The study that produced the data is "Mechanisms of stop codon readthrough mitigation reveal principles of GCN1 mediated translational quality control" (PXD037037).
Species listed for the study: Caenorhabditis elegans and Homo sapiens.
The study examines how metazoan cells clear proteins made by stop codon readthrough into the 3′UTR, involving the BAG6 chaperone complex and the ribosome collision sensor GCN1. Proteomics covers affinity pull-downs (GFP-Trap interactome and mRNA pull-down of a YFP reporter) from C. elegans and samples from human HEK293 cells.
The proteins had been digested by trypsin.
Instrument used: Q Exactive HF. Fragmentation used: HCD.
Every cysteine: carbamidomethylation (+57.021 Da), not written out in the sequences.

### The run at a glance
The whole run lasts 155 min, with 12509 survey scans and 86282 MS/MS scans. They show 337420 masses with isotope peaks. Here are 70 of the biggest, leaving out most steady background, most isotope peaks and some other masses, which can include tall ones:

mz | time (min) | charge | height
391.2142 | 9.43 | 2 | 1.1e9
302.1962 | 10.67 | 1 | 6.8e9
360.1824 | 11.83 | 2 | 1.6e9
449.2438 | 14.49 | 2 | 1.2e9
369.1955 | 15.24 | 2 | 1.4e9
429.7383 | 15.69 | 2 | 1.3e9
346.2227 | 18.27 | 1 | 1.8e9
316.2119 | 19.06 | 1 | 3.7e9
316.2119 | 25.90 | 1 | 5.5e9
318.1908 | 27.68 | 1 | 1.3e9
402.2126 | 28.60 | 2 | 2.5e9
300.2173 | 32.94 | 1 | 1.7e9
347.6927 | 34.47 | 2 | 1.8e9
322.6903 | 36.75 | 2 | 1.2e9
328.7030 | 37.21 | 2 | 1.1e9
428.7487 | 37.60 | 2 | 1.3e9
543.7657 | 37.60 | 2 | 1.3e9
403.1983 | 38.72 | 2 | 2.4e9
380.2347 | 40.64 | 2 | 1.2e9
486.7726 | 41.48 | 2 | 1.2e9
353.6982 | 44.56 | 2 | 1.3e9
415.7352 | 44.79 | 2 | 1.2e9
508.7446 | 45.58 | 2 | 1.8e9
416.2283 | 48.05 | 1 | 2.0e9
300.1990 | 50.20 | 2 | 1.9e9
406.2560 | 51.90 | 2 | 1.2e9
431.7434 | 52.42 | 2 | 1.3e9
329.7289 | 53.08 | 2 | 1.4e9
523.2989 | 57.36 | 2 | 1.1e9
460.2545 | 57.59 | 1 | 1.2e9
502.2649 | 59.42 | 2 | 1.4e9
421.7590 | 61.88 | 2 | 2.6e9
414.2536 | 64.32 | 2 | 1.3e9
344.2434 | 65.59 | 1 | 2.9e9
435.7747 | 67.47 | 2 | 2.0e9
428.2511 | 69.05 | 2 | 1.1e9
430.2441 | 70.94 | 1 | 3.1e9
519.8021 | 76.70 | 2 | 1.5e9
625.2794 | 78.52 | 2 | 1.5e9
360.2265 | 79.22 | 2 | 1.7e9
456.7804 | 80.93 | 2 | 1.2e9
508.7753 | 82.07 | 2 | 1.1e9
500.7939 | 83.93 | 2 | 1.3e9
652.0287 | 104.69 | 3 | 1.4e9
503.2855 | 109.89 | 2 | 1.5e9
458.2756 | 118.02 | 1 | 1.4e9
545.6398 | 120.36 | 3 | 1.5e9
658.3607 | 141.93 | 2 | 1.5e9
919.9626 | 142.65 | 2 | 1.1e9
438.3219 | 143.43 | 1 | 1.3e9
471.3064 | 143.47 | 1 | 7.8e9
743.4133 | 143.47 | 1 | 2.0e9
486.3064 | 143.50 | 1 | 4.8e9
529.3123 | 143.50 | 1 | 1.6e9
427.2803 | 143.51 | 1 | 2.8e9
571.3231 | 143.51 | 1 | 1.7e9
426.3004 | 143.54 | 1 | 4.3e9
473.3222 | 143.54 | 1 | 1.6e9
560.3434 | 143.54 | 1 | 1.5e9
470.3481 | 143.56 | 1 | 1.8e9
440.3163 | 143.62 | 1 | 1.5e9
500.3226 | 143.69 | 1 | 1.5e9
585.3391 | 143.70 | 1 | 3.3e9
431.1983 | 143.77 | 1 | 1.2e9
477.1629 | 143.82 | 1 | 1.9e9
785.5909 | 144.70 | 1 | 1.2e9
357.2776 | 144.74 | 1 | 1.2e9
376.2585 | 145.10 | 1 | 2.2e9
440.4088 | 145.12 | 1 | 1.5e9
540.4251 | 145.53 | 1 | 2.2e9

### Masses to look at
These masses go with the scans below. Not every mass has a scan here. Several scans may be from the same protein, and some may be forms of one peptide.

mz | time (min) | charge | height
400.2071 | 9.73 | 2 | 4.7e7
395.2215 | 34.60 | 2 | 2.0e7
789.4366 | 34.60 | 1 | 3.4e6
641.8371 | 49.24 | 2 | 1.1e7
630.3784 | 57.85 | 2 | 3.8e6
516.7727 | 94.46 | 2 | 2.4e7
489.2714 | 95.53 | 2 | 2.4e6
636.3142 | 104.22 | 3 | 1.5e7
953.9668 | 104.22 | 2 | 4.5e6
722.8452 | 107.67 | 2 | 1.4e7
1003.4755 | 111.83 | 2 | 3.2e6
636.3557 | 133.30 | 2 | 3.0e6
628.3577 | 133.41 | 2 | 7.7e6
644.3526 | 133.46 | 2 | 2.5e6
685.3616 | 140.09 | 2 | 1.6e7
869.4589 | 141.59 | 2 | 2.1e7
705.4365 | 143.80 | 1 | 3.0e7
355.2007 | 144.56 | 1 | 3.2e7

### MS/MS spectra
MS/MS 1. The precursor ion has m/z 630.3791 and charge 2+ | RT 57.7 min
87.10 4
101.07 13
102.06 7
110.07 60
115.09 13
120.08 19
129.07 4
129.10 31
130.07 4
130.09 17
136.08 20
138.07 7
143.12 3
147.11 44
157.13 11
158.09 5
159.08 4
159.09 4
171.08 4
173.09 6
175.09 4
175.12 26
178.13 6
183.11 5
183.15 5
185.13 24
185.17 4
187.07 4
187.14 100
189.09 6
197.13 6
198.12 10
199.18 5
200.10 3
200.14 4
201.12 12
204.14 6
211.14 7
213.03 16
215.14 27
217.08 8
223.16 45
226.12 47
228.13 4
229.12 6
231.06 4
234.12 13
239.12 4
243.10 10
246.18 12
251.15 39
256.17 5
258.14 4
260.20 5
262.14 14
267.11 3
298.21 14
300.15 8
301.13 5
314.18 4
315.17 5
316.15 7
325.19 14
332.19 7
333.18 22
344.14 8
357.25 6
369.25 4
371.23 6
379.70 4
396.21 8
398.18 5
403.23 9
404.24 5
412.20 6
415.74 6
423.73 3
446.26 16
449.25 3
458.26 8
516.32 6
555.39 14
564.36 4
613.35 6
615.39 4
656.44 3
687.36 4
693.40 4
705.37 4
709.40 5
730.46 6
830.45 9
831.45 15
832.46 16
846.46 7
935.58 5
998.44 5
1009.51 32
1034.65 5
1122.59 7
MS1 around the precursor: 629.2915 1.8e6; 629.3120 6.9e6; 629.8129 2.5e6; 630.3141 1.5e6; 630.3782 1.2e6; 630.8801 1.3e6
Proposed peptide: PQVAAHTPLVVK
Match confidence: 99%
Peak annotations: 147.11 y1; 246.18 y2; 555.39 y5; 656.44 y6; 935.58 y9; 1034.65 y10; 226.12 b2; 325.19 b3; 705.37 b7; 458.26 b9++; 129.10 y1-H2O; 130.09 y1-NH3; 449.25 b5-H2O; 687.36 b7-H2O; 198.12 a2; 101.07 immonium Q; 110.07 immonium H

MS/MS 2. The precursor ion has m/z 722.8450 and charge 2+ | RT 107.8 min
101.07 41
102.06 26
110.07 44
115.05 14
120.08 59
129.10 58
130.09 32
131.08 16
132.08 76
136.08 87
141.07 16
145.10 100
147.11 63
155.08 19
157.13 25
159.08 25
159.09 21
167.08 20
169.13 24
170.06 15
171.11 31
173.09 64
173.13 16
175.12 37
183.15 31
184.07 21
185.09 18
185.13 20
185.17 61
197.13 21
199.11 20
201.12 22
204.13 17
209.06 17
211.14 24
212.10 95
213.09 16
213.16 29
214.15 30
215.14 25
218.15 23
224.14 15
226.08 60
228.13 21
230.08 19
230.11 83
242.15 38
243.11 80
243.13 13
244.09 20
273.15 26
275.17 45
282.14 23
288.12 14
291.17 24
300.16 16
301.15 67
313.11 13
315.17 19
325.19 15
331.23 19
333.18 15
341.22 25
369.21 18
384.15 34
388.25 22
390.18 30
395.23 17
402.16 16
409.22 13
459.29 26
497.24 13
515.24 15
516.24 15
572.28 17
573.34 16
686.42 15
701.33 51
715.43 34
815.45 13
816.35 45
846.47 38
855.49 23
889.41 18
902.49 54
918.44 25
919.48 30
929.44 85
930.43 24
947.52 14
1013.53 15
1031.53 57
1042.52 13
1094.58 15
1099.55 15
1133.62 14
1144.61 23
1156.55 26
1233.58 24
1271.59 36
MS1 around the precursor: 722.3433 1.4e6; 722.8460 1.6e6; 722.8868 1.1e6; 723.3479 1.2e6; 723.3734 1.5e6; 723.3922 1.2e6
Proposed peptide: TADGGIIDEYSFR picked at isotope +1
Match confidence: 99%
Peak annotations: 175.12 y1; 409.22 y3; 572.28 y4; 701.33 y5; 816.35 y6; 929.44 y7; 1042.52 y8; 1099.55 y9; 1156.55 y10; 1271.59 y11; 173.09 b2; 288.12 b3; 402.16 b5; 515.24 b6; 155.08 b2-H2O; 384.15 b5-H2O; 497.24 b6-H2O; 145.10 a2; 228.13 int(GGI); 230.08 int(DGG); 244.09 int(ADG); 341.22 int(GGII); 102.06 immonium E; 120.08 immonium F; 136.08 immonium Y; 516.24 b6 M+1

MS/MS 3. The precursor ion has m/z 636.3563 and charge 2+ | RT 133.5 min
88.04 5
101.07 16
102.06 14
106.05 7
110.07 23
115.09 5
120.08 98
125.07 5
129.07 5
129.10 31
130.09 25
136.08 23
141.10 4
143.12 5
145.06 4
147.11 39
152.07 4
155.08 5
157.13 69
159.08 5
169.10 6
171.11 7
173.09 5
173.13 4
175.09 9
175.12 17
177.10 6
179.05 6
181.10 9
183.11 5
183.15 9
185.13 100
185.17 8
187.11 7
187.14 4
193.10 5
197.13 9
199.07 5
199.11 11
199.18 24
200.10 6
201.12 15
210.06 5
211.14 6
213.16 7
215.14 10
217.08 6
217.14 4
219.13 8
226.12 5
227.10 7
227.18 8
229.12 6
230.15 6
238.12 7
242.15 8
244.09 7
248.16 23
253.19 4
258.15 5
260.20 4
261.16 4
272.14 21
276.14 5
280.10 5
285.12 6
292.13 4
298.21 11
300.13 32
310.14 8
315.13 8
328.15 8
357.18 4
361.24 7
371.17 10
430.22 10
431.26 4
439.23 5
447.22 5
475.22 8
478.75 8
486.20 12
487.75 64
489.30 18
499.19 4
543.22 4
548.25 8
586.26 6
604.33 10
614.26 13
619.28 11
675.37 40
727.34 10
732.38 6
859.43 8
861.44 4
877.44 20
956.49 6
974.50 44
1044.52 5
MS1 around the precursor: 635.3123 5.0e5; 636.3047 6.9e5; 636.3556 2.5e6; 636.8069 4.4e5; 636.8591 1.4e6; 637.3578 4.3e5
Proposed peptide: ALLPW(ox)ADGAITK
Match confidence: 70%
Peak annotations: 147.11 y1; 248.16 y2; 361.24 y3; 489.30 y5; 604.33 y6; 675.37 y7; 877.44 y8; 974.50 y9; 487.75 y9++; 185.13 b2; 298.21 b3; 129.10 y1-H2O; 130.09 y1-NH3; 230.15 y2-H2O; 859.43 y8-H2O; 430.22 y8-H2O++; 956.49 y9-H2O; 478.75 y9-H2O++; 157.13 a2; 101.07 int(GA-CO); 129.07 int(GA); 183.15 int(LP-CO); 187.14 int(IT-CO); 197.13 int(IT-H2O); 199.18 int(LL-CO); 211.14 int(LP); 215.14 int(IT); 227.18 int(LL); 242.15 int(GAI); 244.09 int(ADG); 272.14 int(PW(ox)-CO); 300.13 int(PW(ox)); 315.13 int(ADGA); 357.18 int(DGAI); 371.17 int(PW(ox)A); 486.20 int(PW(ox)AD); 543.22 int(PW(ox)ADG); 614.26 int(PW(ox)ADGA); 88.04 immonium D

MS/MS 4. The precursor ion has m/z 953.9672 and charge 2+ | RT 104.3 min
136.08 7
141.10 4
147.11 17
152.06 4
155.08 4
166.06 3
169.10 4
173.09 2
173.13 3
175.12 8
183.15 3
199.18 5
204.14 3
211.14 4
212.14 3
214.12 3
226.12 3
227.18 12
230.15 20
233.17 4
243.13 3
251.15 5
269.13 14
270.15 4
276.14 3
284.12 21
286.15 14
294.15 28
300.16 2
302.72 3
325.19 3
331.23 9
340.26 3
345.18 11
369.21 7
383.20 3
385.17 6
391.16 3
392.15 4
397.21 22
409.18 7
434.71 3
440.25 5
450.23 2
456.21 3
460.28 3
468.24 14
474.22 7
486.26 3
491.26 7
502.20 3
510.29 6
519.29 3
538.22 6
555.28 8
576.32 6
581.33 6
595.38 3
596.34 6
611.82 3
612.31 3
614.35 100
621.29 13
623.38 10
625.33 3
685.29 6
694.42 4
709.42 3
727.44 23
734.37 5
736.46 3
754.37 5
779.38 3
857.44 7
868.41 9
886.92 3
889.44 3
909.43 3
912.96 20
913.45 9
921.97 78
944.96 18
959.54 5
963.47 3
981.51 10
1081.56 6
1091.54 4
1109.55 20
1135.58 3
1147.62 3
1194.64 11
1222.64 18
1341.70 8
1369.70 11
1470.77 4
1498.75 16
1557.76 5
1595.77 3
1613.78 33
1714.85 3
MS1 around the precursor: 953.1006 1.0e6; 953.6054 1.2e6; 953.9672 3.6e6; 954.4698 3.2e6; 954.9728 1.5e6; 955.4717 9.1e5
Proposed peptide: ERPIEENIQLFEDM(ox)K
Match confidence: 99%
Peak annotations: 147.11 y1; 294.15 y2; 409.18 y3; 538.22 y4; 685.29 y5; 889.44 y14++; 286.15 b2; 383.20 b3; 625.33 b5; 754.37 b6; 868.41 b7; 434.71 b7++; 981.51 b8; 491.26 b8++; 1109.55 b9; 555.28 b9++; 1222.64 b10; 611.82 b10++; 1369.70 b11; 1498.75 b12; 1613.78 b13; 230.15 y2-CH4SO; 276.14 y2-H2O; 345.18 y3-CH4SO; 391.16 y3-H2O; 392.15 y3-NH3; 474.22 y4-CH4SO; 621.29 y5-CH4SO; 857.44 y14-CH4SO++; 269.13 b2-NH3; 1091.54 b9-H2O; 1595.77 b13-H2O; 1081.56 a9; 1194.64 a10; 921.97 prec-CH4SO++; 944.96 prec-H2O++

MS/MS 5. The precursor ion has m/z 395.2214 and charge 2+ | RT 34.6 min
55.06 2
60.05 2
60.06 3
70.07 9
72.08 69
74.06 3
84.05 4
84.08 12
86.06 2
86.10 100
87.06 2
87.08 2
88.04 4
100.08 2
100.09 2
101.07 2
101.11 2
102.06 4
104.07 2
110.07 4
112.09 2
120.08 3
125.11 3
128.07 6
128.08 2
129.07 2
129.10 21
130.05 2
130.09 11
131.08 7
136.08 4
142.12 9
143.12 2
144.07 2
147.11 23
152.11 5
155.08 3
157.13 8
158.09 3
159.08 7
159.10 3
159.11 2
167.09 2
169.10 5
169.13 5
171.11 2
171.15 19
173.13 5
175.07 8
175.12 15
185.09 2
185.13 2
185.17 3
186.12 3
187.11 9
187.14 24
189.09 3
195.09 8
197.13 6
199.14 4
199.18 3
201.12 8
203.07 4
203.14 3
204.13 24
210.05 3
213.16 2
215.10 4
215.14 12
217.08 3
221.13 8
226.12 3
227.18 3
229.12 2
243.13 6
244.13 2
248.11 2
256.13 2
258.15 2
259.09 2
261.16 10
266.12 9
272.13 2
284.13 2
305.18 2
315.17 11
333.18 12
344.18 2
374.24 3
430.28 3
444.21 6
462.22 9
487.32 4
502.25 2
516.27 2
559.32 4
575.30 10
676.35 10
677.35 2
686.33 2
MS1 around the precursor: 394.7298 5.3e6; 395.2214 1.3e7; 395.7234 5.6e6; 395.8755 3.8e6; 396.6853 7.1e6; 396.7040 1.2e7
Proposed peptide: LTLEEGK
Match confidence: 98%
Peak annotations: 147.11 y1; 204.13 y2; 333.18 y3; 462.22 y4; 575.30 y5; 676.35 y6; 215.14 b2; 129.10 y1-H2O; 130.09 y1-NH3; 186.12 y2-H2O; 187.11 y2-NH3; 315.17 y3-H2O; 444.21 y4-H2O; 197.13 b2-H2O; 187.14 a2; 344.18 int(TLE); 74.06 immonium T; 84.05 immonium E-H2O; 84.08 immonium K-NH3; 86.10 immonium L/I; 101.11 immonium K; 102.06 immonium E

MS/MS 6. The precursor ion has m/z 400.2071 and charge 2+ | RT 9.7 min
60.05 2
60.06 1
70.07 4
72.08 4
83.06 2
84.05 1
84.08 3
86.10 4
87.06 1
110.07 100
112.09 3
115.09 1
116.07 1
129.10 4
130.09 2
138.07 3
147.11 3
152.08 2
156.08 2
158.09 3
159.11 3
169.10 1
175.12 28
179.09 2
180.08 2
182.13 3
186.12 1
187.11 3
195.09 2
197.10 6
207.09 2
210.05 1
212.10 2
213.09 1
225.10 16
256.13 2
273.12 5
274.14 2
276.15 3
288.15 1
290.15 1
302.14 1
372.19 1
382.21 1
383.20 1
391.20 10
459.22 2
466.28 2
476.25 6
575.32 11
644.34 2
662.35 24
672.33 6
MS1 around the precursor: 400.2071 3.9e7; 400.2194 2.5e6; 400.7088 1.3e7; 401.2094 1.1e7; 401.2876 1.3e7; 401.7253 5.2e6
Proposed peptide: HSVSVDR
Match confidence: 99%
Peak annotations: 175.12 y1; 290.15 y2; 476.25 y4; 575.32 y5; 662.35 y6; 225.10 b2; 158.09 y1-NH3; 273.12 y2-NH3; 372.19 y3-NH3; 459.22 y4-NH3; 644.34 y6-H2O; 207.09 b2-H2O; 197.10 a2; 391.20 prec-H2O++; 159.11 int(SV-CO); 169.10 int(SV-H2O); 187.11 int(SV); 256.13 int(SVS-H2O); 274.14 int(SVS); 302.14 int(SVD); 60.05 immonium S; 72.08 immonium V; 110.07 immonium H; 112.09 immonium R-NH3

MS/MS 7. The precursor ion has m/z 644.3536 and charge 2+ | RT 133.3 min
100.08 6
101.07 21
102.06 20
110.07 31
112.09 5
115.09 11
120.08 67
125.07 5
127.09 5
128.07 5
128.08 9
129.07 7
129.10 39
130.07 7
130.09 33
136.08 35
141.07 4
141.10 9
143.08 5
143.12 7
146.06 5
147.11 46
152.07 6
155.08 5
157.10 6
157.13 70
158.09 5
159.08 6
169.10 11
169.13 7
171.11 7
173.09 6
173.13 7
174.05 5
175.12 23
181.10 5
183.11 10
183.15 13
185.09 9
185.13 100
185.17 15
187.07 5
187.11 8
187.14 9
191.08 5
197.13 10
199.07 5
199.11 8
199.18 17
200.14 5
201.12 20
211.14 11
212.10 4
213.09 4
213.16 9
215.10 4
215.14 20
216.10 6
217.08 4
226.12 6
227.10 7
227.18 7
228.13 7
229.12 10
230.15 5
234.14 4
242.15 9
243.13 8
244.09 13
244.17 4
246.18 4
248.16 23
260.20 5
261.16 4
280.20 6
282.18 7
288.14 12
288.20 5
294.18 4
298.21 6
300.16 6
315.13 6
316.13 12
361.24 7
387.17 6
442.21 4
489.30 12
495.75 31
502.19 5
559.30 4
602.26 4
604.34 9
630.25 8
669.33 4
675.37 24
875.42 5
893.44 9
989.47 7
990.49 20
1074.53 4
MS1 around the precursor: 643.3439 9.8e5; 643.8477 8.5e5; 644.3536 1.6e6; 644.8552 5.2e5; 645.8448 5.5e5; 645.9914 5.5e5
Proposed peptide: ALLPW(diox)ADGAITK
Match confidence: 90%
Peak annotations: 147.11 y1; 248.16 y2; 361.24 y3; 489.30 y5; 604.34 y6; 675.37 y7; 893.44 y8; 990.49 y9; 495.75 y9++; 185.13 b2; 298.21 b3; 129.10 y1-H2O; 130.09 y1-NH3; 230.15 y2-H2O; 280.20 b3-H2O; 157.13 a2; 242.15 int(GAI); 244.09 int(ADG); 315.13 int(ADGA); 387.17 int(PW(diox)A); 502.19 int(PW(diox)AD); 630.25 int(PW(diox)ADGA)

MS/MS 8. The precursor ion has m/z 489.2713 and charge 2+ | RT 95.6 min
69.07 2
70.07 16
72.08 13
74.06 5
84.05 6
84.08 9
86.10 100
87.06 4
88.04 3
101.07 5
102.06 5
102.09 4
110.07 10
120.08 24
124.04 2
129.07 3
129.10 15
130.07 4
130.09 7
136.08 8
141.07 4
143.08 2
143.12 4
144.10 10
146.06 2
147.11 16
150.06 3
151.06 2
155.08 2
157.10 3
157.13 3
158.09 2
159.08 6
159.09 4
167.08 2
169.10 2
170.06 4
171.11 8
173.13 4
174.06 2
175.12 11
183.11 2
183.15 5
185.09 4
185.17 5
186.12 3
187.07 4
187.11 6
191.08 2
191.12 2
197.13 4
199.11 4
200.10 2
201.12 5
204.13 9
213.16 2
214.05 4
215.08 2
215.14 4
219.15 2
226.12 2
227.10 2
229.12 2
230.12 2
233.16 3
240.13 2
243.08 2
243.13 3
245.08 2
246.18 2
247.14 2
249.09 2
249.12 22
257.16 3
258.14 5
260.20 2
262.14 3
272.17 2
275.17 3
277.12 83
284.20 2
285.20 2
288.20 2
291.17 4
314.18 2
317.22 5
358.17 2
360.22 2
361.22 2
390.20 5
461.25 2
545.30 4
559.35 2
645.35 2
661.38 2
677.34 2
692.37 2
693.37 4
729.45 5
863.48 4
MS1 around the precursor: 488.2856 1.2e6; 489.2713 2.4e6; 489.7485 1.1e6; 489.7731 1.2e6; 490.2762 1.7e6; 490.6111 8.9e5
Proposed peptide: TM(ox)AVLEGLK
Match confidence: 99%
Peak annotations: 147.11 y1; 260.20 y2; 317.22 y3; 559.35 y5; 729.45 y7; 249.09 b2; 129.10 y1-H2O; 130.09 y1-NH3; 185.09 b2-CH4SO; 74.06 a1; 284.20 int(AVL); 72.08 immonium V; 84.05 immonium E-H2O; 84.08 immonium K-NH3; 86.10 immonium L/I; 102.06 immonium E

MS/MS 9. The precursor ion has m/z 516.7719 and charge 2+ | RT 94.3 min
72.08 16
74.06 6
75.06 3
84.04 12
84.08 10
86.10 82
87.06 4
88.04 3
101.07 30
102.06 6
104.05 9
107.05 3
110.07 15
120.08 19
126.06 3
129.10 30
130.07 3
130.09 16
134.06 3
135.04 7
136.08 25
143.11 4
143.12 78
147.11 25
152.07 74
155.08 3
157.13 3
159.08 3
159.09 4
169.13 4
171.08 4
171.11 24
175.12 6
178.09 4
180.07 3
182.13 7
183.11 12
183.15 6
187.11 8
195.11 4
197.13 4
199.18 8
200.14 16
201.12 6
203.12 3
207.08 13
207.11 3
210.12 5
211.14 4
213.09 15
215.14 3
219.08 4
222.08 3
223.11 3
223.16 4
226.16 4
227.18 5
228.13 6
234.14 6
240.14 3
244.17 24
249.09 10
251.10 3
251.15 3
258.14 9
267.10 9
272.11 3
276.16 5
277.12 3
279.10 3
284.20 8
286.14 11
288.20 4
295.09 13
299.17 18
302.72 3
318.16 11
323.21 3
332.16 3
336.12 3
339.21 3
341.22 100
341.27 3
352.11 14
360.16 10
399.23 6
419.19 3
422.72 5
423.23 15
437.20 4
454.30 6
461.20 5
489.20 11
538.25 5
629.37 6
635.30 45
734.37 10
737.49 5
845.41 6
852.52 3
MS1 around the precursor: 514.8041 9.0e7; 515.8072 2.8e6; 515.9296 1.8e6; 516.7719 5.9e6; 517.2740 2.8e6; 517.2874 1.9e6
Proposed peptide: GIQVPDFEK
Match confidence: 99%
Peak annotations: 147.11 y1; 276.16 y2; 423.23 y3; 538.25 y4; 635.30 y5; 318.16 y5++; 734.37 y6; 171.11 b2; 299.17 b3; 129.10 y1-H2O; 130.09 y1-NH3; 258.14 y2-H2O; 845.41 y7-NH3; 422.72 y7-H2O++; 143.12 a2; 341.22 int(IQV); 360.16 int(PDF); 489.20 int(PDFE); 72.08 immonium V; 84.04 immonium E-H2O; 84.08 immonium K-NH3; 86.10 immonium L/I; 88.04 immonium D; 101.07 immonium Q; 102.06 immonium E; 120.08 immonium F

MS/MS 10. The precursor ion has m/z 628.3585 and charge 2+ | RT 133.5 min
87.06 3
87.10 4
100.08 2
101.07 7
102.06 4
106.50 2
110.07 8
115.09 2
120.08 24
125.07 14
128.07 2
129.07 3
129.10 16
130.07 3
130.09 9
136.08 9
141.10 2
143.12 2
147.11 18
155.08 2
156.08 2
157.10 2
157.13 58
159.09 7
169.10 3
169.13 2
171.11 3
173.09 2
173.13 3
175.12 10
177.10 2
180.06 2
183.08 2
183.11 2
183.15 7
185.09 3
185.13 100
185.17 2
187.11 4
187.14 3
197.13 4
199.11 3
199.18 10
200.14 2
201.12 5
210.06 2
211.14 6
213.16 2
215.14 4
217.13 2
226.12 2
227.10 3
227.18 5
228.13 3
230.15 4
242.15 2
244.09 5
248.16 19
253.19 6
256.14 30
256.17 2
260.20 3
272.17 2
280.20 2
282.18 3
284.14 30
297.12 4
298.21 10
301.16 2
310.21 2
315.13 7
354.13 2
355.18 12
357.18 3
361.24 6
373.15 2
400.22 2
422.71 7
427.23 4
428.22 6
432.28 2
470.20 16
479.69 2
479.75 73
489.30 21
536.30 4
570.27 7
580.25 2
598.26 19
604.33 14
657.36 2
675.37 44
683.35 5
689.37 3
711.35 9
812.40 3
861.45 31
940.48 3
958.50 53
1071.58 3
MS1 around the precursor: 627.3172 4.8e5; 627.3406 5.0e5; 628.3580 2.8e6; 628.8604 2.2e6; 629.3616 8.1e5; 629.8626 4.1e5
Relative to scan 7, this peptide measures about 31.99 Da lighter. The peaks in common include that scan's b2, b3, y1, y2, y3, y5, y6 and y7. Moved by the same mass, divided by the ion's charge: that scan's y8 to 861.45, y9 to 958.50, y9++ to 479.75.
Proposed peptide: ALLPWADGAITK
Match confidence: 99%
Peak annotations: 147.11 y1; 248.16 y2; 361.24 y3; 432.28 y4; 489.30 y5; 604.33 y6; 675.37 y7; 861.45 y8; 958.50 y9; 479.75 y9++; 1071.58 y10; 536.30 y10++; 185.13 b2; 298.21 b3; 129.10 y1-H2O; 130.09 y1-NH3; 230.15 y2-H2O; 657.36 y7-H2O; 422.71 y8-NH3++; 940.48 y9-H2O; 280.20 b3-H2O; 157.13 a2; 101.07 int(GA-CO); 129.07 int(GA); 183.15 int(LP-CO); 187.14 int(IT-CO); 197.13 int(IT-H2O); 199.18 int(LL-CO); 211.14 int(LP); 215.14 int(IT); 227.18 int(LL); 242.15 int(GAI); 244.09 int(ADG); 256.14 int(PW-CO); 284.14 int(PW); 315.13 int(ADGA); 355.18 int(PWA); 357.18 int(DGAI); 373.15 int(WAD); 470.20 int(PWAD); 598.26 int(PWADGA); 159.09 immonium W

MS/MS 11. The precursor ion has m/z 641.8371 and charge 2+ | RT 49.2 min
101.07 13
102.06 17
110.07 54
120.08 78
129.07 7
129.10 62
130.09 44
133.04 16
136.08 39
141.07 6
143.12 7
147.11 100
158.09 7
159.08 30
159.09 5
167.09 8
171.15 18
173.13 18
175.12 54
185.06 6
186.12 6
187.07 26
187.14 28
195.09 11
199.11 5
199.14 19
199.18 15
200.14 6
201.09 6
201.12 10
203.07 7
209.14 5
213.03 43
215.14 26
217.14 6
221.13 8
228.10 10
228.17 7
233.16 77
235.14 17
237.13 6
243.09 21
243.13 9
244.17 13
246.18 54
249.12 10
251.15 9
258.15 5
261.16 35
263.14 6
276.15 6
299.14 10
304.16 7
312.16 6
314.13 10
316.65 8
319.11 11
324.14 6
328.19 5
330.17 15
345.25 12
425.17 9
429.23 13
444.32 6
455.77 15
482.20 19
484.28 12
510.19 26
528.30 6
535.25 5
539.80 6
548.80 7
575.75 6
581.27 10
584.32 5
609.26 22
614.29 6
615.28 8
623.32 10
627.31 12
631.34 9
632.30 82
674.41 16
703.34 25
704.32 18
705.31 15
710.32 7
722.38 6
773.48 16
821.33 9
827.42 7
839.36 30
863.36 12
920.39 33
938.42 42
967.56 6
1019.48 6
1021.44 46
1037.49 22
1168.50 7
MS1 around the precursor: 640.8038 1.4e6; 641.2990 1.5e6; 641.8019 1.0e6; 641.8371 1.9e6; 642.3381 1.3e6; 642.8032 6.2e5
Proposed peptide: DAEGHVTEVVVK
Match confidence: 99%
Peak annotations: 147.11 y1; 246.18 y2; 345.25 y3; 444.32 y4; 674.41 y6; 773.48 y7; 455.77 y8++; 967.56 y9; 484.28 y9++; 548.80 y10++; 584.32 y11++; 187.07 b2; 510.19 b5; 609.26 b6; 710.32 b7; 839.36 b8; 938.42 b9; 1037.49 b10; 129.10 y1-H2O; 130.09 y1-NH3; 228.17 y2-H2O; 539.80 y10-H2O++; 1019.48 b10-H2O; 159.08 a2; 482.20 a5; 581.27 a6; 312.16 int(VTE-H2O); 328.19 int(EVV); 330.17 int(VTE); 429.23 int(VTEV); 102.06 immonium E; 110.07 immonium H
Likely co-fragmented peptide: IFTGCAPGSTDR, charge 2, m/z 641.30; its peaks: 175.12 y1; 261.16 b2; 535.25 y5; 632.30 y6; 703.34 y7; 920.39 y9; 1021.44 y10

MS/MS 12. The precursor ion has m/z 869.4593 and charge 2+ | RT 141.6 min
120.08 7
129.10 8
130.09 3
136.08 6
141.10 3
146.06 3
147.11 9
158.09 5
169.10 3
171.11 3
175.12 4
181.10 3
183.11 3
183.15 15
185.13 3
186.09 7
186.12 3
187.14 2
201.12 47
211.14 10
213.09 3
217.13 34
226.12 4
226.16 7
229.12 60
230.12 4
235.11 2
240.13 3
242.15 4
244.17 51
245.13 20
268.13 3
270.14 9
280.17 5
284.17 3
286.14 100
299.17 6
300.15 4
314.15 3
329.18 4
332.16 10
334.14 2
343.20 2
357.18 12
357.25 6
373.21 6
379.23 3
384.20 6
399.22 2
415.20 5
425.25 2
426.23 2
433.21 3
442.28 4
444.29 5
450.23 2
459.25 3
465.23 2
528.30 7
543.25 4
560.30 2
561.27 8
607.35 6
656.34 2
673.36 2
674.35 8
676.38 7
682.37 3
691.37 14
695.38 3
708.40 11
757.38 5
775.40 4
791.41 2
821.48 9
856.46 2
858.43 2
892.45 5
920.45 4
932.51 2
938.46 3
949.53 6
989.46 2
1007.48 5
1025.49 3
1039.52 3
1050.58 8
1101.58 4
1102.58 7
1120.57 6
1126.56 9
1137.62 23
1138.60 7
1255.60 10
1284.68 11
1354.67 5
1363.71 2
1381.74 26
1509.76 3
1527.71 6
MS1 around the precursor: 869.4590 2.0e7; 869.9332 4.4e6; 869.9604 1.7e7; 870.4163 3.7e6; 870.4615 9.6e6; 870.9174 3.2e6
Proposed peptide: DLGAPFSTQLTYSLPK
Match confidence: 99%
Peak annotations: 147.11 y1; 244.17 y2; 357.25 y3; 444.29 y4; 607.35 y5; 708.40 y6; 821.48 y7; 949.53 y8; 1050.58 y9; 1137.62 y10; 1284.68 y11; 1381.74 y12; 691.37 y12++; 229.12 b2; 286.14 b3; 357.18 b4; 129.10 y1-H2O; 130.09 y1-NH3; 226.16 y2-H2O; 932.51 y8-NH3; 560.30 y10-H2O++; 1363.71 y12-H2O; 682.37 y12-H2O++; 268.13 b3-H2O; 201.12 a2; 329.18 a4; 141.10 int(AP-CO); 169.10 int(AP); 171.11 int(LG); 183.15 int(LP-CO); 211.14 int(LP); 217.13 int(PF-CO); 226.12 int(GAP); 230.12 int(TQ); 235.11 int(FS); 242.15 int(QL); 245.13 int(PF); 314.15 int(PFS-H2O); 332.16 int(PFS); 343.20 int(TQL); 433.21 int(PFST); 465.23 int(LTYS); 561.27 int(PFSTQ); 674.35 int(PFSTQL); 120.08 immonium F; 136.08 immonium Y

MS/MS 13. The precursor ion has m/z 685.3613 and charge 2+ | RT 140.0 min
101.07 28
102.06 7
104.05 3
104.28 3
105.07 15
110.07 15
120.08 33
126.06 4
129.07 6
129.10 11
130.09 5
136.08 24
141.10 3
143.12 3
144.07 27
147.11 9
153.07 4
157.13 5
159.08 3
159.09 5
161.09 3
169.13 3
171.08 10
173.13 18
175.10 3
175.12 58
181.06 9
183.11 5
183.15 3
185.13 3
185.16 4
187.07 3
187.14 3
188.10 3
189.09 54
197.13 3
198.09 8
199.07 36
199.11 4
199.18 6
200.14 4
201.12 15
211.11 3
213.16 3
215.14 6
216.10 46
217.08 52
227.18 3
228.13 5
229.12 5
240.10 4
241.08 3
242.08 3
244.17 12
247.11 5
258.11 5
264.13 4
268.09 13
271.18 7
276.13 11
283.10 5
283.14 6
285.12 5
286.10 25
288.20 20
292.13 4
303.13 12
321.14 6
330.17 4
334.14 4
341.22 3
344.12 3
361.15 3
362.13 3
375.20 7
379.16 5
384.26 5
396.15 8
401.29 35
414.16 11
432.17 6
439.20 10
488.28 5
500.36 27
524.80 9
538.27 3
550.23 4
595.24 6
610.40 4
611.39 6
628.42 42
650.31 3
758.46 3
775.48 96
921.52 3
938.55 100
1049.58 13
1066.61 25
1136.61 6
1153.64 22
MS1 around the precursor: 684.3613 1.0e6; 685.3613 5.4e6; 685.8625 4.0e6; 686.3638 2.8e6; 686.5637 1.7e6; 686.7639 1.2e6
Proposed peptide: DTSQYFQVLIR
Match confidence: 99%
Peak annotations: 175.12 y1; 288.20 y2; 401.29 y3; 500.36 y4; 628.42 y5; 775.48 y6; 938.55 y7; 1066.61 y8; 1153.64 y9; 217.08 b2; 432.17 b4; 595.24 b5; 271.18 y2-NH3; 384.26 y3-NH3; 611.39 y5-NH3; 758.46 y6-NH3; 921.52 y7-NH3; 1049.58 y8-NH3; 1136.61 y9-NH3; 199.07 b2-H2O; 286.10 b3-H2O; 414.16 b4-H2O; 189.09 a2; 185.16 int(VL-CO); 188.10 int(SQ-CO); 198.09 int(SQ-H2O); 199.18 int(LI-CO); 200.14 int(QV-CO); 213.16 int(VL); 216.10 int(SQ); 227.18 int(LI); 228.13 int(QV); 264.13 int(QY-CO); 276.13 int(FQ); 292.13 int(QY); 341.22 int(QVL); 361.15 int(SQY-H2O); 375.20 int(FQV); 379.16 int(SQY); 439.20 int(QYF); 488.28 int(FQVL); 538.27 int(YFQV); 101.07 immonium Q; 120.08 immonium F; 136.08 immonium Y

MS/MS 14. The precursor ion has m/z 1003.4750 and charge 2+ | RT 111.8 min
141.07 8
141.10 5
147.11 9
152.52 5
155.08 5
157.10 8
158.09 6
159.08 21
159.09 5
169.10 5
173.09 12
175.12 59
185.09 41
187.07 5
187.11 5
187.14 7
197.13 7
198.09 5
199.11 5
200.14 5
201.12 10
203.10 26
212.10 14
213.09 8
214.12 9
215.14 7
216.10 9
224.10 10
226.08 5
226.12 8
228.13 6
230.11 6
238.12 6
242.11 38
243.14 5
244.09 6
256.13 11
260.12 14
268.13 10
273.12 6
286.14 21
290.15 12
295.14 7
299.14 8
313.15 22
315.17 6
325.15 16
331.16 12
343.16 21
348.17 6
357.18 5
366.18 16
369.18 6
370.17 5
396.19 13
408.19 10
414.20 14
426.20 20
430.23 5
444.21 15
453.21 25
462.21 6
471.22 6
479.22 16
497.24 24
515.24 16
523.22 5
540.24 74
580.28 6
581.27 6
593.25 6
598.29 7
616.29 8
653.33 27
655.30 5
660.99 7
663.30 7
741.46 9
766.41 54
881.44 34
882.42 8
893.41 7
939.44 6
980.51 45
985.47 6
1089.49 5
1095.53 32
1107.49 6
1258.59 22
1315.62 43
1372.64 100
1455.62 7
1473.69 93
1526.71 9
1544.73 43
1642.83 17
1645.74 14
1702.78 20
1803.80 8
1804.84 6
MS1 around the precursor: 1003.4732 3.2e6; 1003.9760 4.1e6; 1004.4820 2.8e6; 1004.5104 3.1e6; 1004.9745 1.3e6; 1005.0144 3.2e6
Proposed peptide: TTTGTATGGYDVDLISYDR
Match confidence: 99%
Peak annotations: 175.12 y1; 290.15 y2; 453.21 y3; 540.24 y4; 653.33 y5; 766.41 y6; 881.44 y7; 980.51 y8; 1095.53 y9; 1258.59 y10; 1315.62 y11; 1372.64 y12; 1473.69 y13; 1544.73 y14; 1702.78 y16; 203.10 b2; 158.09 y1-NH3; 273.12 y2-NH3; 523.22 y4-NH3; 1526.71 y14-H2O; 185.09 b2-H2O; 286.14 b3-H2O; 343.16 b4-H2O; 444.21 b5-H2O; 515.24 b6-H2O; 616.29 b7-H2O; 893.41 b10-H2O; 1107.49 b12-H2O; 141.07 int(TG-H2O); 155.08 int(TA-H2O); 159.08 int(TG); 173.09 int(TA); 198.09 int(TGG-H2O); 201.12 int(IS); 212.10 int(GTA-H2O); 216.10 int(TGG); 230.11 int(GTA); 242.11 int(TTG-H2O); 260.12 int(TTG); 331.16 int(TGTA)

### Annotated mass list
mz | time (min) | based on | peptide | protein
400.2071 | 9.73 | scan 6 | HSVSVDR | qars-1
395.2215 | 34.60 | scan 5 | LTLEEGK | qars-1
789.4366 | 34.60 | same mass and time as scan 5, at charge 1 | LTLEEGK | qars-1
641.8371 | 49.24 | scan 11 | DAEGHVTEVVVK | qars-1
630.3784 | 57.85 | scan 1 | PQVAAHTPLVVK | qars-1
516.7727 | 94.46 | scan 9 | GIQVPDFEK | qars-1
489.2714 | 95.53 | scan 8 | TM(ox)AVLEGLK | qars-1
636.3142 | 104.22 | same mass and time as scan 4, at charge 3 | ERPIEENIQLFEDM(ox)K | qars-1
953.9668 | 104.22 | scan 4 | ERPIEENIQLFEDM(ox)K | qars-1
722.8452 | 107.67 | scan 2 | TADGGIIDEYSFR picked at isotope +1 | C49C8.5
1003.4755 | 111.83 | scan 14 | TTTGTATGGYDVDLISYDR | C49C8.5
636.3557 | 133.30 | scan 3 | ALLPW(ox)ADGAITK (uncertain) | qars-1, if the peptide is right
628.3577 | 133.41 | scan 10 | ALLPWADGAITK | qars-1
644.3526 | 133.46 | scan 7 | ALLPW(diox)ADGAITK | qars-1
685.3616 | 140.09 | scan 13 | DTSQYFQVLIR | C49C8.5
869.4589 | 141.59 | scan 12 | DLGAPFSTQLTYSLPK | C49C8.5
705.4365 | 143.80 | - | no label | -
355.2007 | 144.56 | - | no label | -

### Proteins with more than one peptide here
- Scans 1, 4, 5, 6, 7, 8, 9, 10 and 11: 8 peptides of Probable glutamine--tRNA ligase (qars-1, O62431). These scans cover residues 60-71, 98-106, 152-163, 383-397, 412-418, 574-582, 612-618 and 662-673 of its 786 residues. Scan 3 may belong here too.
- Scans 2, 12, 13 and 14: 4 peptides of Fibrinogen C-terminal domain-containing protein (C49C8.5, Q18705). These scans cover residues 21-31, 116-128, 331-346 and 411-429 of its 451 residues.